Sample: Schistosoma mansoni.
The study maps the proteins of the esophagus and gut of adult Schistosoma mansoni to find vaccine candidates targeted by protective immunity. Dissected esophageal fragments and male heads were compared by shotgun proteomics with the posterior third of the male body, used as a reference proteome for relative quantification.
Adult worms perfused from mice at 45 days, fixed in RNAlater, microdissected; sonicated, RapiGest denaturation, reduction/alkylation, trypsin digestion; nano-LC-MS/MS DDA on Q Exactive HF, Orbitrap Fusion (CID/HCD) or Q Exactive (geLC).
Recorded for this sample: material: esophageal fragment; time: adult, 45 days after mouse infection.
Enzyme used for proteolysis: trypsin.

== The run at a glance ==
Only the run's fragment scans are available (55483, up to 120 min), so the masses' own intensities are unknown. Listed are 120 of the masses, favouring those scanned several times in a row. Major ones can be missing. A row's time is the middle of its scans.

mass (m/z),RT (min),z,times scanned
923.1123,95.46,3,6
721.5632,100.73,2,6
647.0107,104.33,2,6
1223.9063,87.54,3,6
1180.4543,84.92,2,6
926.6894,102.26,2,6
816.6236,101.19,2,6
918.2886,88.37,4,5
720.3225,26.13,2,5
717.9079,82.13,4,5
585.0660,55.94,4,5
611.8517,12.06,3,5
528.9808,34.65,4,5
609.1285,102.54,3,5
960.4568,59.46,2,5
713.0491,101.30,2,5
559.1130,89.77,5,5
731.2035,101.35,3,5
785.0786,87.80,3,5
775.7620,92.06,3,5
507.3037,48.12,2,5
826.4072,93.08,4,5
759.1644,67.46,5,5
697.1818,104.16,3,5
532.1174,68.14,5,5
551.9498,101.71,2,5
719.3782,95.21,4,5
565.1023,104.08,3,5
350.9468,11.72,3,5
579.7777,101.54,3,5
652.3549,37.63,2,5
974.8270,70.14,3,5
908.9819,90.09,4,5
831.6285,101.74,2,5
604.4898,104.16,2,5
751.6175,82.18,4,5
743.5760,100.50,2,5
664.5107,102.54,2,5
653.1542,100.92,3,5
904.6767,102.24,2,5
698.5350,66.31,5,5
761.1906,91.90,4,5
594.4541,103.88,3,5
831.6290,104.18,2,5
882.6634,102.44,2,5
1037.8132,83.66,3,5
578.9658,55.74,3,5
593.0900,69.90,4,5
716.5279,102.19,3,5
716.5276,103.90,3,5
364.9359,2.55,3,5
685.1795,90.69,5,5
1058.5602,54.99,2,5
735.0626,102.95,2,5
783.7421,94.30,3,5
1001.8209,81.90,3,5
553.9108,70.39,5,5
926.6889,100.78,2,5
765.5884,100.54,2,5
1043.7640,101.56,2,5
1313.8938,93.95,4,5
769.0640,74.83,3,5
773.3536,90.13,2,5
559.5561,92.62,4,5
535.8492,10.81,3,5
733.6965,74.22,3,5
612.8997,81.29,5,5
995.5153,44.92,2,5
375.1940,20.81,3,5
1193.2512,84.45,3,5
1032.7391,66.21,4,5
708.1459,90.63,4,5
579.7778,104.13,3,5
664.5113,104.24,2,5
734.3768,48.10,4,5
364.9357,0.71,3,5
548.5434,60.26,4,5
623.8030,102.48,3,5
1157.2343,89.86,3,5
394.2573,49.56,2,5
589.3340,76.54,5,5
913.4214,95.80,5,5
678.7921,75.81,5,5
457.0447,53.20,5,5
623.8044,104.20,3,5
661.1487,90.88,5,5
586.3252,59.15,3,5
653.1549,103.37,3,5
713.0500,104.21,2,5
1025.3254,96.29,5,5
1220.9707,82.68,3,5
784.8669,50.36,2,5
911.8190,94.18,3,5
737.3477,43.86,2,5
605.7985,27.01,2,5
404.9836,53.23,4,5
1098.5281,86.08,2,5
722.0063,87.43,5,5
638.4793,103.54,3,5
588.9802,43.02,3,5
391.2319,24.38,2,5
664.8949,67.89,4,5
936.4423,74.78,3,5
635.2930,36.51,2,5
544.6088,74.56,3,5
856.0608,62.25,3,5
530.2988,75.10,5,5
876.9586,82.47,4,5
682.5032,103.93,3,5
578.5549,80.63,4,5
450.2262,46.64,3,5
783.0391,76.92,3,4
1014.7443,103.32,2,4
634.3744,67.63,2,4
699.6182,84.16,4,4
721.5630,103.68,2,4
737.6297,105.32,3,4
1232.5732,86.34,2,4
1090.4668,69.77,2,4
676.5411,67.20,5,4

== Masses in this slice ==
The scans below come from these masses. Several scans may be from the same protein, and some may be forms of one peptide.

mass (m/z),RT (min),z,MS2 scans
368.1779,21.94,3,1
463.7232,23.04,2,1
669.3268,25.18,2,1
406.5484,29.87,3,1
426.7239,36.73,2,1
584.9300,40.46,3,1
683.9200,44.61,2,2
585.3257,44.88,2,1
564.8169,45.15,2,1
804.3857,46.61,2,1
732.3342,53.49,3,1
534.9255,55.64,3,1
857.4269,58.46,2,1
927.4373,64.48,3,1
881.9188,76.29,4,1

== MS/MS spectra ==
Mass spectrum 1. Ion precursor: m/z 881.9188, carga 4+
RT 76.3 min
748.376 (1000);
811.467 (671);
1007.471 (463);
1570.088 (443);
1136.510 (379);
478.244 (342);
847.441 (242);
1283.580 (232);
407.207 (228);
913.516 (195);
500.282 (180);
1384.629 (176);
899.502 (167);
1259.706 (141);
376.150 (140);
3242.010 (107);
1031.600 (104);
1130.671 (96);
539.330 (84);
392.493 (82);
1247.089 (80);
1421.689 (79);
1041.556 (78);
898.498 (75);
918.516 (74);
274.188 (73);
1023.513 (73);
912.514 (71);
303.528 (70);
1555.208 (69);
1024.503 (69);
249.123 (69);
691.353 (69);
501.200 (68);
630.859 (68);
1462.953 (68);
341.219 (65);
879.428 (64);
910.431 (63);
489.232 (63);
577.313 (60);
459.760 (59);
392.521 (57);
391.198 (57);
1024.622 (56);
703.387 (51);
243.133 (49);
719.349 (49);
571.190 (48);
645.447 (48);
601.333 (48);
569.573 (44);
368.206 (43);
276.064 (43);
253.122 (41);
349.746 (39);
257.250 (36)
Annotation:
407.207,y3 +TMR
478.244,y4 +A
577.313,y5 +V
691.353,y6 +N
748.376,y7 +G
847.441,y8 +V
1007.471,y9 +C(+57.02)
1136.510,y10 +E
1283.580,y11 +F
1384.629,y12 +T
918.516,b8
459.760,b8++
1031.600,b9 +I
1130.671,b10 +V
1259.706,b11 +E
243.133,internal EI
249.123,internal TF
276.064,internal C(+57.02)D
341.219,internal QVI
Potential peptides:
#1 HSKPIQQVIVEITDGGC(+57.02)DYTFEC(+57.02)VGNVATMR	90%
Protein: S-(hydroxymethyl)glutathione dehydrogenase (G4VR32)
Apparently also in the isolation window: QVYIPYDLMVTDYETPITPEVR, charge 3, m/z 881.44; its peaks: y2 274.188, b3 391.198, y4 500.282, b5 601.333, y7 811.467, b7 879.428, y8 912.514, y9 1041.556

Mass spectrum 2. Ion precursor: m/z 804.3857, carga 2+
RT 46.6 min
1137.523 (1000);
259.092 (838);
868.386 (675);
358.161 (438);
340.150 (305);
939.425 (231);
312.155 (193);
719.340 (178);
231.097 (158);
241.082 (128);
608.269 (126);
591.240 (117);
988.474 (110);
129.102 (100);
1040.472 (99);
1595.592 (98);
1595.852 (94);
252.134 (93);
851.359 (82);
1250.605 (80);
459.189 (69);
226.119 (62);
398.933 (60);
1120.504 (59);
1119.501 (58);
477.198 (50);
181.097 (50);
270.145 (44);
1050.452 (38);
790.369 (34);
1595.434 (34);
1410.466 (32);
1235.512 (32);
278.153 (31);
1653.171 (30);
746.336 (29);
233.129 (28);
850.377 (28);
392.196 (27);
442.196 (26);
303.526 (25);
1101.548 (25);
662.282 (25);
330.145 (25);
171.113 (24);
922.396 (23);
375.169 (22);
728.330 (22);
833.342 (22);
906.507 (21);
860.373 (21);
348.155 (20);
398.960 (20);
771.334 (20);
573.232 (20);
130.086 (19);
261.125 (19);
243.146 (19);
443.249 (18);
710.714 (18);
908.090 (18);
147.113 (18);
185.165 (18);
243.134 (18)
Annotation:
278.153,y2 +KM
392.196,y3 +N
608.269,y5 +SE
771.334,y6 +Y
868.386,y7 +P
939.425,y8 +A
1040.472,y9 +T
1137.523,y10 +P
1250.605,y11 +L
259.092,b2 +EE
358.161,b3 +V
261.125,y2-NH3
375.169,y3-NH3
591.240,y5-NH3
850.377,y7-H2O
851.359,y7-NH3
922.396,y8-NH3
1120.504,y10-NH3
241.082,b2-H2O
340.150,b3-H2O
231.097,a2
243.146,internal NK
252.134,internal PTA-H2O
270.145,internal PTA
330.145,internal PYS-H2O
348.155,internal PYS
477.198,internal PYSE
719.340,internal PYSENK
Potential peptides:
#1 EEVLPTAPYSENKM	99%
Protein: 40S ribosomal protein S3 (C4Q4Q6)

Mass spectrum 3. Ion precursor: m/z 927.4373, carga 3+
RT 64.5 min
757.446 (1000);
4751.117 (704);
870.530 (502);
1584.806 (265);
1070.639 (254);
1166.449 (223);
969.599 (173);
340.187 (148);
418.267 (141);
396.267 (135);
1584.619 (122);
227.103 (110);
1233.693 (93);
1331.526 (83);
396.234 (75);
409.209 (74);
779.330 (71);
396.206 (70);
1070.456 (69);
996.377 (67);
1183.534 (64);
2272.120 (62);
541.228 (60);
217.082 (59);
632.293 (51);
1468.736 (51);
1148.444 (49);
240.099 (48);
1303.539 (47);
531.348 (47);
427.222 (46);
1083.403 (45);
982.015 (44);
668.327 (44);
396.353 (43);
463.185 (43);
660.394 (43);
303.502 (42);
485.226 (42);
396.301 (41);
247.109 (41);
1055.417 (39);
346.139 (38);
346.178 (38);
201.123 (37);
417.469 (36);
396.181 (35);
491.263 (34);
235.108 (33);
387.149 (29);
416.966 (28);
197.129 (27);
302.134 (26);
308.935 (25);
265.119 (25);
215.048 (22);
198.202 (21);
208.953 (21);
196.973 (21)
Annotation:
418.267,y4
531.348,y5 +I
660.394,y6 +E
757.446,y7 +P
870.530,y8 +L
969.599,y9 +V
1070.639,y10 +T
1233.693,y11 +Y
485.226,b4
632.293,b5 +F
779.330,b6 +M(+15.99)
996.377,b8 +GC(+57.02)
1083.403,b9 +S
1331.526,b11 +TF
201.123,y2-NH3
1166.449,b10-H2O
1055.417,a9
1303.539,a11
217.082,internal SE
227.103,internal PE
235.108,internal FS
247.109,internal YT-H2O
265.119,internal YT
340.187,internal LPE
427.222,internal PEIS
Potential peptides:
#1 (-17.03)-QVHHFM(+15.99)GC(+57.02)STFSEYTVLPEISLAK	99%
Protein: S-(hydroxymethyl)glutathione dehydrogenase (G4VR32)

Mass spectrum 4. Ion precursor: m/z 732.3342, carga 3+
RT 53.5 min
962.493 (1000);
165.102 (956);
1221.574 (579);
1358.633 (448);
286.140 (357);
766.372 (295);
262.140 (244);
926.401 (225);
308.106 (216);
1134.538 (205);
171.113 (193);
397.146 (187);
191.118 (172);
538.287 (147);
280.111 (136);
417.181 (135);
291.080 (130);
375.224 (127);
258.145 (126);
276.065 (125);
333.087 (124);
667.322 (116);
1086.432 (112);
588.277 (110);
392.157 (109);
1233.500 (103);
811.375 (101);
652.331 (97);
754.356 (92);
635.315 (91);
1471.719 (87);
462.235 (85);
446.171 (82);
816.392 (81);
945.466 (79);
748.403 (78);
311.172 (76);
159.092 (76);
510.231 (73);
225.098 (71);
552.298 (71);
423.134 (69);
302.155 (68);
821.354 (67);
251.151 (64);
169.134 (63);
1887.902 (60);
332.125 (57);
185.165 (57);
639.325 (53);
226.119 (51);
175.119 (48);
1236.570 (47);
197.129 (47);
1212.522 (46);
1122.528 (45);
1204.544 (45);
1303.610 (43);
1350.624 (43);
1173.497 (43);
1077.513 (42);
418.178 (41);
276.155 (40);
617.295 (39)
Annotation:
262.140,y2 +DK
375.224,y3 +I
538.287,y4 +Y
652.331,y5 +N
766.372,y6 +N
962.493,y8 +PV
1077.513,y9 +D
1134.538,y10 +G
1221.574,y11 +S
1358.633,y12 +H
1471.719,y13 +I
1887.902,y17
308.106,b2 +FC(+57.02)
423.134,b3 +D
1233.500,b11
945.466,y8-NH3
1204.544,y11-NH3
280.111,a2
169.134,internal PV-CO
171.113,internal GL
197.129,internal PV
225.098,internal HS
251.151,internal IH
276.065,internal C(+57.02)D
286.140,internal DGL
302.155,internal GLM
311.172,internal PVN
333.087,internal C(+57.02)DG
392.157,internal NNY
397.146,internal HSGD
417.181,internal DGLM
446.171,internal C(+57.02)DGL
588.277,internal PVNNY
Potential peptides:
#1 FC(+57.02)DGLMIHSGDPVNNYIDK	99%
Protein: 40S ribosomal protein S3 (C4Q4Q6)

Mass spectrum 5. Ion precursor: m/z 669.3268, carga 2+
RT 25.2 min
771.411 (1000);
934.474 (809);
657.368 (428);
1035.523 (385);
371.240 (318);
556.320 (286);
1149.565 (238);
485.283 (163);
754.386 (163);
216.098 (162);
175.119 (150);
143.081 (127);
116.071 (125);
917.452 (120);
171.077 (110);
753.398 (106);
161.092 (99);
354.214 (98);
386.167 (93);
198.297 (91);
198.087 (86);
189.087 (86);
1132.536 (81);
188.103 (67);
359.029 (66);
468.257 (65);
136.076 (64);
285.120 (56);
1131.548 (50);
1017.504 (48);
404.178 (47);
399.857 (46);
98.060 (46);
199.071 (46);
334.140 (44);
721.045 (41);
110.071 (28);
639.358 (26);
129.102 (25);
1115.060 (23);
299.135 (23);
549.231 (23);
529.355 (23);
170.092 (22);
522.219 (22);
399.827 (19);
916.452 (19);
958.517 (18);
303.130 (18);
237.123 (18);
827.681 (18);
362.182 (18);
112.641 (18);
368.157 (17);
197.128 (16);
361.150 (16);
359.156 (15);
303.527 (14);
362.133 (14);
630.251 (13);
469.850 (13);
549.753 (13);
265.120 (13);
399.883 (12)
Annotation:
175.119,y1 +R
371.240,y3 +PV
485.283,y4 +N
556.320,y5 +A
657.368,y6 +T
771.411,y7 +N
934.474,y8 +Y
1035.523,y9 +T
1149.565,y10 +N
189.087,b2 +ST
303.130,b3 +N
404.178,b4 +T
354.214,y3-NH3
468.257,y4-NH3
639.358,y6-H2O
753.398,y7-H2O
754.386,y7-NH3
917.452,y8-NH3
1017.504,y9-H2O
1131.548,y10-H2O
1132.536,y10-NH3
171.077,b2-H2O
285.120,b3-H2O
386.167,b4-H2O
549.231,b5-H2O
161.092,a2
188.103,internal TN-CO
197.128,internal PV
198.087,internal TN-H2O
216.098,internal TN
237.123,internal TY-CO
265.120,internal TY
136.076,immonium Y
Potential peptides:
#1 STNTYNTANPVR	99%
Protein: Eukaryotic translation initiation factor 3 subunit I (A0A3Q0KBV4)

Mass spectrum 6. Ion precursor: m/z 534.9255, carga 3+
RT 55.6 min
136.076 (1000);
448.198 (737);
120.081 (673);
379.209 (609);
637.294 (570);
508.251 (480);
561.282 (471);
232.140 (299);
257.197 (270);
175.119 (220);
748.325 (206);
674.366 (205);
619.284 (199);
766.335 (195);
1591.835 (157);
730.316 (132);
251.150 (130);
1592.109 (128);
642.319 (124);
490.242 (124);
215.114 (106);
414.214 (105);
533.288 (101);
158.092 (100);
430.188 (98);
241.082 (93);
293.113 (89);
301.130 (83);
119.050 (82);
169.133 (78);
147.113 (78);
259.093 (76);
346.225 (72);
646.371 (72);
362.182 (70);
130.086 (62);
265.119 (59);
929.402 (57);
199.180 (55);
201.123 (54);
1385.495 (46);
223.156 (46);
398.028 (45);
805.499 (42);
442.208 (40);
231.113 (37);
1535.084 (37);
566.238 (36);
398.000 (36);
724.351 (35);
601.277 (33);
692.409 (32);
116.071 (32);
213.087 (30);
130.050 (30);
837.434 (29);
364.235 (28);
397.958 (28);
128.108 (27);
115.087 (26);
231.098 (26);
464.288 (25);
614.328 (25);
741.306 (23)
Annotation:
175.119,y1 +R
232.140,y2 +G
379.209,y3 +F
508.251,y4 +E
637.294,y5 +E
766.335,y6 +E
929.402,y7 +Y
448.198,b3 +FYH
561.282,b4 +L
674.366,b5 +I
837.434,b6 +Y
158.092,y1-NH3
215.114,y2-NH3
362.182,y3-NH3
490.242,y4-H2O
619.284,y5-H2O
748.325,y6-H2O
430.188,b3-H2O
533.288,a4
646.371,a5
223.156,internal HL-CO
231.098,internal EE-CO
241.082,internal EE-H2O
251.150,internal HL
259.093,internal EE
265.119,internal YE-CO
293.113,internal YE
301.130,internal YH
364.235,internal HLI
414.214,internal YHL
120.081,immonium F
136.076,immonium Y
Potential peptides:
#1 FYHLIYEEEFGR	99%
Protein: Eukaryotic translation initiation factor 3 subunit I (A0A3Q0KBV4)

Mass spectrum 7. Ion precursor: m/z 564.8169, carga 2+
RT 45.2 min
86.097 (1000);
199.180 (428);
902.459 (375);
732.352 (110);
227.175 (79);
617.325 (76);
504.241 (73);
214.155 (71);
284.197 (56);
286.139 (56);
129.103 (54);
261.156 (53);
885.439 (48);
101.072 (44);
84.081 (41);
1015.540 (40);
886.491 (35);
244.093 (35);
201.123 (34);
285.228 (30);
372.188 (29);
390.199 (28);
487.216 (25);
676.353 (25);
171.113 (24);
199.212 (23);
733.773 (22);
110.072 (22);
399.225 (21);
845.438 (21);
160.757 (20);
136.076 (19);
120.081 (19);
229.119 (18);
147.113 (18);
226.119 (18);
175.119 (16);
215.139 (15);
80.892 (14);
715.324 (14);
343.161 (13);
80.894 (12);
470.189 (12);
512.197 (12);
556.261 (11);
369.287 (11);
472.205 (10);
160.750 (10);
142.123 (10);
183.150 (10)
Annotation:
147.113,y1 +K
261.156,y2 +N
390.199,y3 +E
504.241,y4 +N
617.325,y5 +I
732.352,y6 +D
845.438,y7 +I
902.459,y8 +G
1015.540,y9 +I
227.175,b2 +II
284.197,b3 +G
129.103,y1-H2O
372.188,y3-H2O
487.216,y4-NH3
715.324,y6-NH3
885.439,y8-NH3
199.180,a2
171.113,internal IG
201.123,internal ID-CO
229.119,internal ID
244.093,internal NE
286.139,internal GID
343.161,internal DIN
399.225,internal IGID
472.205,internal DINE
84.081,immonium K-NH3
86.097,immonium L/I
Potential peptides:
#1 IIGIDINENK	99%
Protein: S-(hydroxymethyl)glutathione dehydrogenase (G4VR32)

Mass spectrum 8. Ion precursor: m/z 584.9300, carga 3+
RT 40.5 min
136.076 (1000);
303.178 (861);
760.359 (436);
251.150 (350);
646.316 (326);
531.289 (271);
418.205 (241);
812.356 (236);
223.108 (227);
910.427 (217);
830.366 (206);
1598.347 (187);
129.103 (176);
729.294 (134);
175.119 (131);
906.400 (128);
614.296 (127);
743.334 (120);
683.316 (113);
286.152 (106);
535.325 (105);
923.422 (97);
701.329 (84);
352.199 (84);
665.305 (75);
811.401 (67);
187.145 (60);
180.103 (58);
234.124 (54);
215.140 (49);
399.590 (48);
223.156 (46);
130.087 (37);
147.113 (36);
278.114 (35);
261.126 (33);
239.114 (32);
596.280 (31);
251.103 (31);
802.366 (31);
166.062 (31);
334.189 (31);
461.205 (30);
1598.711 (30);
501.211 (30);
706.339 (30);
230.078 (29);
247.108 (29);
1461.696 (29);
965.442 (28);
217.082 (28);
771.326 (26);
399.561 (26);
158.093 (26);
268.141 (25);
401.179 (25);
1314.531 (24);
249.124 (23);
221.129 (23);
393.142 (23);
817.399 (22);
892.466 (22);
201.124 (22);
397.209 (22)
Annotation:
175.119,y1 +R
303.178,y2 +Q
418.205,y3 +D
531.289,y4 +L
646.316,y5 +D
760.359,y6 +N
923.422,y7 +Y
251.150,b2 +LH
352.199,b3 +T
614.296,b5 +FD
701.329,b6 +S
830.366,b7 +E
158.093,y1-NH3
286.152,y2-NH3
401.179,y3-NH3
743.334,y6-NH3
906.400,y7-NH3
334.189,b3-H2O
596.280,b5-H2O
683.316,b6-H2O
812.356,b7-H2O
223.156,a2
217.082,internal SE
221.129,internal TF-CO
230.078,internal ND
239.114,internal HT
249.124,internal TF
278.114,internal YN
393.142,internal YND
501.211,internal HTFD
136.076,immonium Y
Potential peptides:
#1 LHTFDSEYNDLDQR	99%
Protein: Eukaryotic translation initiation factor 3 subunit I (A0A3Q0KBV4)

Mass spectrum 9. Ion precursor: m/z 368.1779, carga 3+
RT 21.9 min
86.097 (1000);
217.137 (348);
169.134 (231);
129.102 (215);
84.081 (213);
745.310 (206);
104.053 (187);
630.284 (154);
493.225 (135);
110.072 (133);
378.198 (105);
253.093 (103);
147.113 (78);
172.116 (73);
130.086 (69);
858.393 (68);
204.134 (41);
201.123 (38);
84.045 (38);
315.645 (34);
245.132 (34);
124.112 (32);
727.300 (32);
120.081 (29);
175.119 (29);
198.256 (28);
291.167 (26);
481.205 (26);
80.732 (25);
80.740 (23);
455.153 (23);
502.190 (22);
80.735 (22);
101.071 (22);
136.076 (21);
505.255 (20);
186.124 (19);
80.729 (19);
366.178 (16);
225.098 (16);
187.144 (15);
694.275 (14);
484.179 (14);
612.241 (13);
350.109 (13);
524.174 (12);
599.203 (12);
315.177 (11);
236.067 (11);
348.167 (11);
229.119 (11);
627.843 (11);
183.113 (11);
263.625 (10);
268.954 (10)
Annotation:
147.113,y1 +K
204.134,y2 +G
291.167,y3 +S
378.198,y4 +S
493.225,y5 +D
630.284,y6 +H
315.645,y6++
745.310,y7 +D
858.393,y8 +L
245.132,b2 +IM
129.102,y1-H2O
130.086,y1-NH3
186.124,y2-H2O
727.300,y7-H2O
217.137,a2
201.123,internal LD-CO
225.098,internal DH-CO
229.119,internal LD
253.093,internal DH
366.178,internal LDH
455.153,internal DHDS
481.205,internal LDHD
84.081,immonium K-NH3
86.097,immonium L/I
104.053,immonium M
110.072,immonium H
Potential peptides:
#1 IMLDHDSSGK	99%
Protein: 40S ribosomal protein S3 (C4Q4Q6)

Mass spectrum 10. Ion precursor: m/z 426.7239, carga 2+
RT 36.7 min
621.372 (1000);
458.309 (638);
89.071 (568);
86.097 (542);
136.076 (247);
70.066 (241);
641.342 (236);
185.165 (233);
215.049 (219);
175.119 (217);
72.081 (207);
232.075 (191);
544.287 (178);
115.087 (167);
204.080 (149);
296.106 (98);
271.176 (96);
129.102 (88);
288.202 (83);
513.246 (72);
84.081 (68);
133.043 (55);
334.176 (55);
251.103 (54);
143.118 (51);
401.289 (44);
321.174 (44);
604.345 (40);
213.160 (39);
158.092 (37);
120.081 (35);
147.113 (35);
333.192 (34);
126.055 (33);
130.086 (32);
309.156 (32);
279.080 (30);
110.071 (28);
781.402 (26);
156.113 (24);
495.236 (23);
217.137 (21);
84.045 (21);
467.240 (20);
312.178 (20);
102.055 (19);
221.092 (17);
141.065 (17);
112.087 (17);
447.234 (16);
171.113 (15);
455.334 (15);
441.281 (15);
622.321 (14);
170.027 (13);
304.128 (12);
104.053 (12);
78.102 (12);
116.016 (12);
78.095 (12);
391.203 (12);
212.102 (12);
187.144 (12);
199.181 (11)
Annotation:
175.119,y1 +R
288.202,y2 +L
401.289,y3 +I
458.309,y4 +G
621.372,y5 +Y
781.402,y6 +C(+57.02)
391.203,y6++
232.075,b2 +AC(+57.02)
158.092,y1-NH3
271.176,y2-NH3
441.281,y4-NH3
604.345,y5-NH3
204.080,a2
143.118,internal GI-CO
171.113,internal GI
221.092,internal YG
334.176,internal YGI
86.097,immonium L/I
112.087,immonium R-NH3
133.043,immonium C(cam)
136.076,immonium Y
Potential peptides:
#1 AC(+57.02)YGILR	99%
Protein: 40S ribosomal protein S3 (C4Q4Q6)

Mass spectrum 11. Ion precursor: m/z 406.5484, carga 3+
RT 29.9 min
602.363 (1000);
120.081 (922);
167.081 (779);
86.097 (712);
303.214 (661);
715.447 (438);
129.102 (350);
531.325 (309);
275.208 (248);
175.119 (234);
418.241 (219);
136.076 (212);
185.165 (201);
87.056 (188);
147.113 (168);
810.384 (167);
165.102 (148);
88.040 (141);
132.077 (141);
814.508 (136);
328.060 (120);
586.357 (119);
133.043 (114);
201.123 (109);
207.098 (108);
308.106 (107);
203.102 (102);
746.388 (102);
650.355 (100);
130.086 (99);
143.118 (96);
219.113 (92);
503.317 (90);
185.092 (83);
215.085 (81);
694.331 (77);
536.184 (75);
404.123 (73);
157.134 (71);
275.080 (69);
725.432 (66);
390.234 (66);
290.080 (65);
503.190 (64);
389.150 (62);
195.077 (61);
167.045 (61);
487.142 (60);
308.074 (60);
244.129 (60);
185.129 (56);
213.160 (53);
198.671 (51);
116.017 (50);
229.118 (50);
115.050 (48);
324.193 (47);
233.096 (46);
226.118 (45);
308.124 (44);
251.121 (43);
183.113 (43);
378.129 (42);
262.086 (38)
Annotation:
175.119,y1 +R
303.214,y2 +K
418.241,y3 +D
531.325,y4 +L
602.363,y5 +A
715.447,y6 +I
814.508,y7 +V
275.080,b2 +NC(+57.02)
404.123,b3 +E
503.190,b4 +V
87.056,a1
389.150,internal C(+57.02)EV
86.097,immonium L/I
88.040,immonium D
133.043,immonium C(cam)
Potential peptides:
#1 NC(+57.02)EVIALDKR	99%
Protein: Eukaryotic translation initiation factor 3 subunit I (A0A3Q0KBV4)
Apparently also in the isolation window: EMFC(+57.02)M(+15.99)IDKK, charge 3, m/z 406.52; its peaks: y1 147.113, y2 275.208, y3 390.234, y4 503.317, y5 650.355, y6 810.384

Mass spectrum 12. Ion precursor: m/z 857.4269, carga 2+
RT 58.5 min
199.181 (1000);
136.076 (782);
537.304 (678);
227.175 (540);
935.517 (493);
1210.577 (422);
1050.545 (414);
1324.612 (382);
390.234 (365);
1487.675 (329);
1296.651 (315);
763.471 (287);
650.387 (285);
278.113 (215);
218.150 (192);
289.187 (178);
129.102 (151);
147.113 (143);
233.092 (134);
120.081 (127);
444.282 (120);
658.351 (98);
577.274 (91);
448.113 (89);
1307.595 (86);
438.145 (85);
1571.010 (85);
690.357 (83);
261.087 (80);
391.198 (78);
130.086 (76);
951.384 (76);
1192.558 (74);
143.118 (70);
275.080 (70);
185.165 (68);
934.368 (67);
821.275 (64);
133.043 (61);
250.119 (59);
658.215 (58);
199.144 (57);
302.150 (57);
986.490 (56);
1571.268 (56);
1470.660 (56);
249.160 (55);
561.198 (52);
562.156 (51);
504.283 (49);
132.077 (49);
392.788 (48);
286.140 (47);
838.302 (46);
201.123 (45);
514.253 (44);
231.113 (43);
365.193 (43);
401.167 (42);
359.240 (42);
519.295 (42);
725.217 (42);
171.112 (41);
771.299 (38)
Annotation:
147.113,y1 +K
218.150,y2 +A
289.187,y3 +A
537.304,y5 +FT
650.387,y6 +I
763.471,y7 +L
935.517,y9 +GD
1050.545,y10 +D
1210.577,y11 +C(+57.02)
1487.675,y13 +YN
227.175,b2 +II
390.234,b3 +Y
504.283,b4 +N
951.384,b8
1324.612,b11 +LIF
129.102,y1-H2O
130.086,y1-NH3
201.123,y2-NH3
519.295,y5-H2O
1192.558,y11-H2O
1470.660,y13-NH3
934.368,b8-NH3
1307.595,b11-NH3
199.181,a2
250.119,internal YN-CO
275.080,internal NC(+57.02)
278.113,internal YN
286.140,internal GDL
391.198,internal IYN
401.167,internal DGDL
438.145,internal YNC(+57.02)
448.113,internal C(+57.02)DGD
120.081,immonium F
133.043,immonium C(cam)
136.076,immonium Y
Potential peptides:
#1 IIYNC(+57.02)DGDLIFTAAK	99%
Protein: Eukaryotic translation initiation factor 3 subunit I (A0A3Q0KBV4)

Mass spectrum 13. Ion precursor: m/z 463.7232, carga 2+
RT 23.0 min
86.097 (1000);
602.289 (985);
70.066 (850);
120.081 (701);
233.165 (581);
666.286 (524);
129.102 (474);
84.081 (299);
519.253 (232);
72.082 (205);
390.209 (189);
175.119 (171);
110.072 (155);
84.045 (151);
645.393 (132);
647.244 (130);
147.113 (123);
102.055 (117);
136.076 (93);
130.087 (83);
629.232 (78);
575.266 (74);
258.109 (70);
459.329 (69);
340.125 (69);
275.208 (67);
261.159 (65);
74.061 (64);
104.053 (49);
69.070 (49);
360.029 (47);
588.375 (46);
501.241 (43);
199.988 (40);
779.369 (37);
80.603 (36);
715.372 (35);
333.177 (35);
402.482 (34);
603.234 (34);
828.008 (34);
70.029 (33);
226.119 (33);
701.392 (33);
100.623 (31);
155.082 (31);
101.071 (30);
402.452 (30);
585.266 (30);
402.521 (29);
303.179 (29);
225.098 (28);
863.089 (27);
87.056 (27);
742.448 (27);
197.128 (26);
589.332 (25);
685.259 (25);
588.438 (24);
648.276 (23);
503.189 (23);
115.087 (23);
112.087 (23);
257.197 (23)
Annotation:
175.119,y1 +R
303.179,y3 +GA
390.209,y4 +S
519.253,y5 +E
666.286,y6 +M(+15.99)
779.369,y7 +I
261.159,b2 +FI
501.241,y5-H2O
602.289,y6-CH4SO
648.276,y6-H2O
715.372,y7-CH4SO
233.165,a2
84.045,immonium E-H2O
86.097,immonium L/I
102.055,immonium E
104.053,immonium M
112.087,immonium R-NH3
120.081,immonium F
Potential peptides:
#1 FIM(+15.99)ESGAR	99%
Protein: 40S ribosomal protein S3 (C4Q4Q6)

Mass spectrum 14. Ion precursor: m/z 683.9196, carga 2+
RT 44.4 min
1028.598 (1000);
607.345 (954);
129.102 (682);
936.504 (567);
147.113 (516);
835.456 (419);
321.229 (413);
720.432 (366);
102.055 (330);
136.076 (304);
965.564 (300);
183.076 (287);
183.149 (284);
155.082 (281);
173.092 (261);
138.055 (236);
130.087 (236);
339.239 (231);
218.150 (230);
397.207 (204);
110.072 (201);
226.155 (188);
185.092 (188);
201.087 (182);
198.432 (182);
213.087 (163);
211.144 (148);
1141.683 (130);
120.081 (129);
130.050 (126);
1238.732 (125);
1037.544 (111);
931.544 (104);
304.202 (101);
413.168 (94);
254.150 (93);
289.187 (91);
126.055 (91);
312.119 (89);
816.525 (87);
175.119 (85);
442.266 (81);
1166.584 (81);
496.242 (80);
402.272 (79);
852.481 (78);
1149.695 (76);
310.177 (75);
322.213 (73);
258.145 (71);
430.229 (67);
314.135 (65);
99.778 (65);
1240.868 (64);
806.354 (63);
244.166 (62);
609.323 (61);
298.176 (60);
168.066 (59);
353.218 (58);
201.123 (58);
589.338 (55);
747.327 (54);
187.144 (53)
Annotation:
147.113,y1 +K
218.150,y2 +A
289.187,y3 +A
402.272,y4 +L
816.525,y8
931.544,y9 +D
1028.598,y10 +P
1141.683,y11 +L
1238.732,y12 +P
226.155,b2 +KP
339.239,b3 +L
852.481,b8
965.564,b9 +I
1149.695,b11 +LA
129.102,y1-H2O
130.087,y1-NH3
201.123,y2-NH3
321.229,b3-H2O
322.213,b3-NH3
835.456,b8-NH3
314.135,internal PDT
Potential peptides:
#1 KPLPDTVTILAAK	99%
Protein: 40S ribosomal protein S3 (C4Q4Q6)
Apparently also in the isolation window: EAETTDLPLSYK, charge 2, m/z 683.84; its peaks: b2 201.087, y2 310.177, y3 397.207, y5 607.345, y6 720.432, y8 936.504

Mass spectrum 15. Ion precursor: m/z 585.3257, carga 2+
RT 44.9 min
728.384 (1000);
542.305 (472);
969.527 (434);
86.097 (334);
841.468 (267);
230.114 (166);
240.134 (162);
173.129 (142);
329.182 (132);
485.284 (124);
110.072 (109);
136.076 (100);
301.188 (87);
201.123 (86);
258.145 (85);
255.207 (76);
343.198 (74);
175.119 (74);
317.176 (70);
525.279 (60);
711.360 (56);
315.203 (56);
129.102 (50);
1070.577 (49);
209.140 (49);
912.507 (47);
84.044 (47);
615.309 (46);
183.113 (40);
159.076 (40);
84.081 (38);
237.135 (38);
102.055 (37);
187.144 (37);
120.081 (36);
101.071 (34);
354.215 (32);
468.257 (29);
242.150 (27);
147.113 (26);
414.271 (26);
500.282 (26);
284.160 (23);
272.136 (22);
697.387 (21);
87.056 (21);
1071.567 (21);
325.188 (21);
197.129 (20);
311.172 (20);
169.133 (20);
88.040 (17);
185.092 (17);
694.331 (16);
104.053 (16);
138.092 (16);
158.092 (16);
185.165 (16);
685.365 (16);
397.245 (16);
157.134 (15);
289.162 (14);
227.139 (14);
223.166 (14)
Annotation:
175.119,y1 +R
289.162,y2 +N
485.284,y4 +PV
542.305,y5 +G
728.384,y6 +W
841.468,y7 +I
912.507,y8 +A
969.527,y9 +G
1070.577,y10 +T
201.123,b2 +VT
258.145,b3 +G
329.182,b4 +A
685.365,b7 +IWG
158.092,y1-NH3
272.136,y2-NH3
468.257,y4-NH3
525.279,y5-NH3
711.360,y6-NH3
183.113,b2-H2O
240.134,b3-H2O
311.172,b4-H2O
173.129,a2
301.188,a4
159.076,internal TG
169.133,internal PV-CO
197.129,internal PV
230.114,internal TGA
242.150,internal GAI
343.198,internal TGAI
86.097,immonium L/I
87.056,immonium N
Potential peptides:
#1 VTGAIWGPVNR	99%
Protein: Eukaryotic translation initiation factor 3 subunit I (A0A3Q0KBV4)

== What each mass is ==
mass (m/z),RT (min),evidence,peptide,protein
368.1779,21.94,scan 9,IMLDHDSSGK,40S ribosomal protein S3 (C4Q4Q6)
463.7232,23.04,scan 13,FIM(+15.99)ESGAR,40S ribosomal protein S3 (C4Q4Q6)
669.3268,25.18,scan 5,STNTYNTANPVR,Eukaryotic translation initiation factor 3 subunit I (A0A3Q0KBV4)
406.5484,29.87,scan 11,NC(+57.02)EVIALDKR,Eukaryotic translation initiation factor 3 subunit I (A0A3Q0KBV4)
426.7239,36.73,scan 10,AC(+57.02)YGILR,40S ribosomal protein S3 (C4Q4Q6)
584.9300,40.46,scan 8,LHTFDSEYNDLDQR,Eukaryotic translation initiation factor 3 subunit I (A0A3Q0KBV4)
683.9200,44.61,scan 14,KPLPDTVTILAAK,40S ribosomal protein S3 (C4Q4Q6)
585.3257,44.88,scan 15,VTGAIWGPVNR,Eukaryotic translation initiation factor 3 subunit I (A0A3Q0KBV4)
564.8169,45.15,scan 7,IIGIDINENK,S-(hydroxymethyl)glutathione dehydrogenase (G4VR32)
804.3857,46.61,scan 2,EEVLPTAPYSENKM,40S ribosomal protein S3 (C4Q4Q6)
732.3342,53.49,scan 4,FC(+57.02)DGLMIHSGDPVNNYIDK,40S ribosomal protein S3 (C4Q4Q6)
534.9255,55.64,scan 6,FYHLIYEEEFGR,Eukaryotic translation initiation factor 3 subunit I (A0A3Q0KBV4)
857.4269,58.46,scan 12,IIYNC(+57.02)DGDLIFTAAK,Eukaryotic translation initiation factor 3 subunit I (A0A3Q0KBV4)
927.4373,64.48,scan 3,(-17.03)-QVHHFM(+15.99)GC(+57.02)STFSEYTVLPEISLAK,S-(hydroxymethyl)glutathione dehydrogenase (G4VR32)
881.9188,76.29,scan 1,HSKPIQQVIVEITDGGC(+57.02)DYTFEC(+57.02)VGNVATMR,S-(hydroxymethyl)glutathione dehydrogenase (G4VR32)

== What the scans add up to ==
- Scans 1, 3 and 7: 3 peptides of S-(hydroxymethyl)glutathione dehydrogenase (G4VR32). These scans cover residues 140-163, 223-232 and 250-280 of its 381 residues.
- Scans 2, 4, 9, 10, 13 and 14: 6 peptides of 40S ribosomal protein S3 (C4Q4Q6). These scans cover residues 120-134, 154-172, 190-199 and 204-230 of its 230 residues.
- Scans 5, 6, 8, 11, 12 and 15: 6 peptides of Eukaryotic translation initiation factor 3 subunit I (A0A3Q0KBV4). These scans cover residues 16-30, 86-97, 119-128, 150-160, 270-281 and 312-325 of its 327 residues.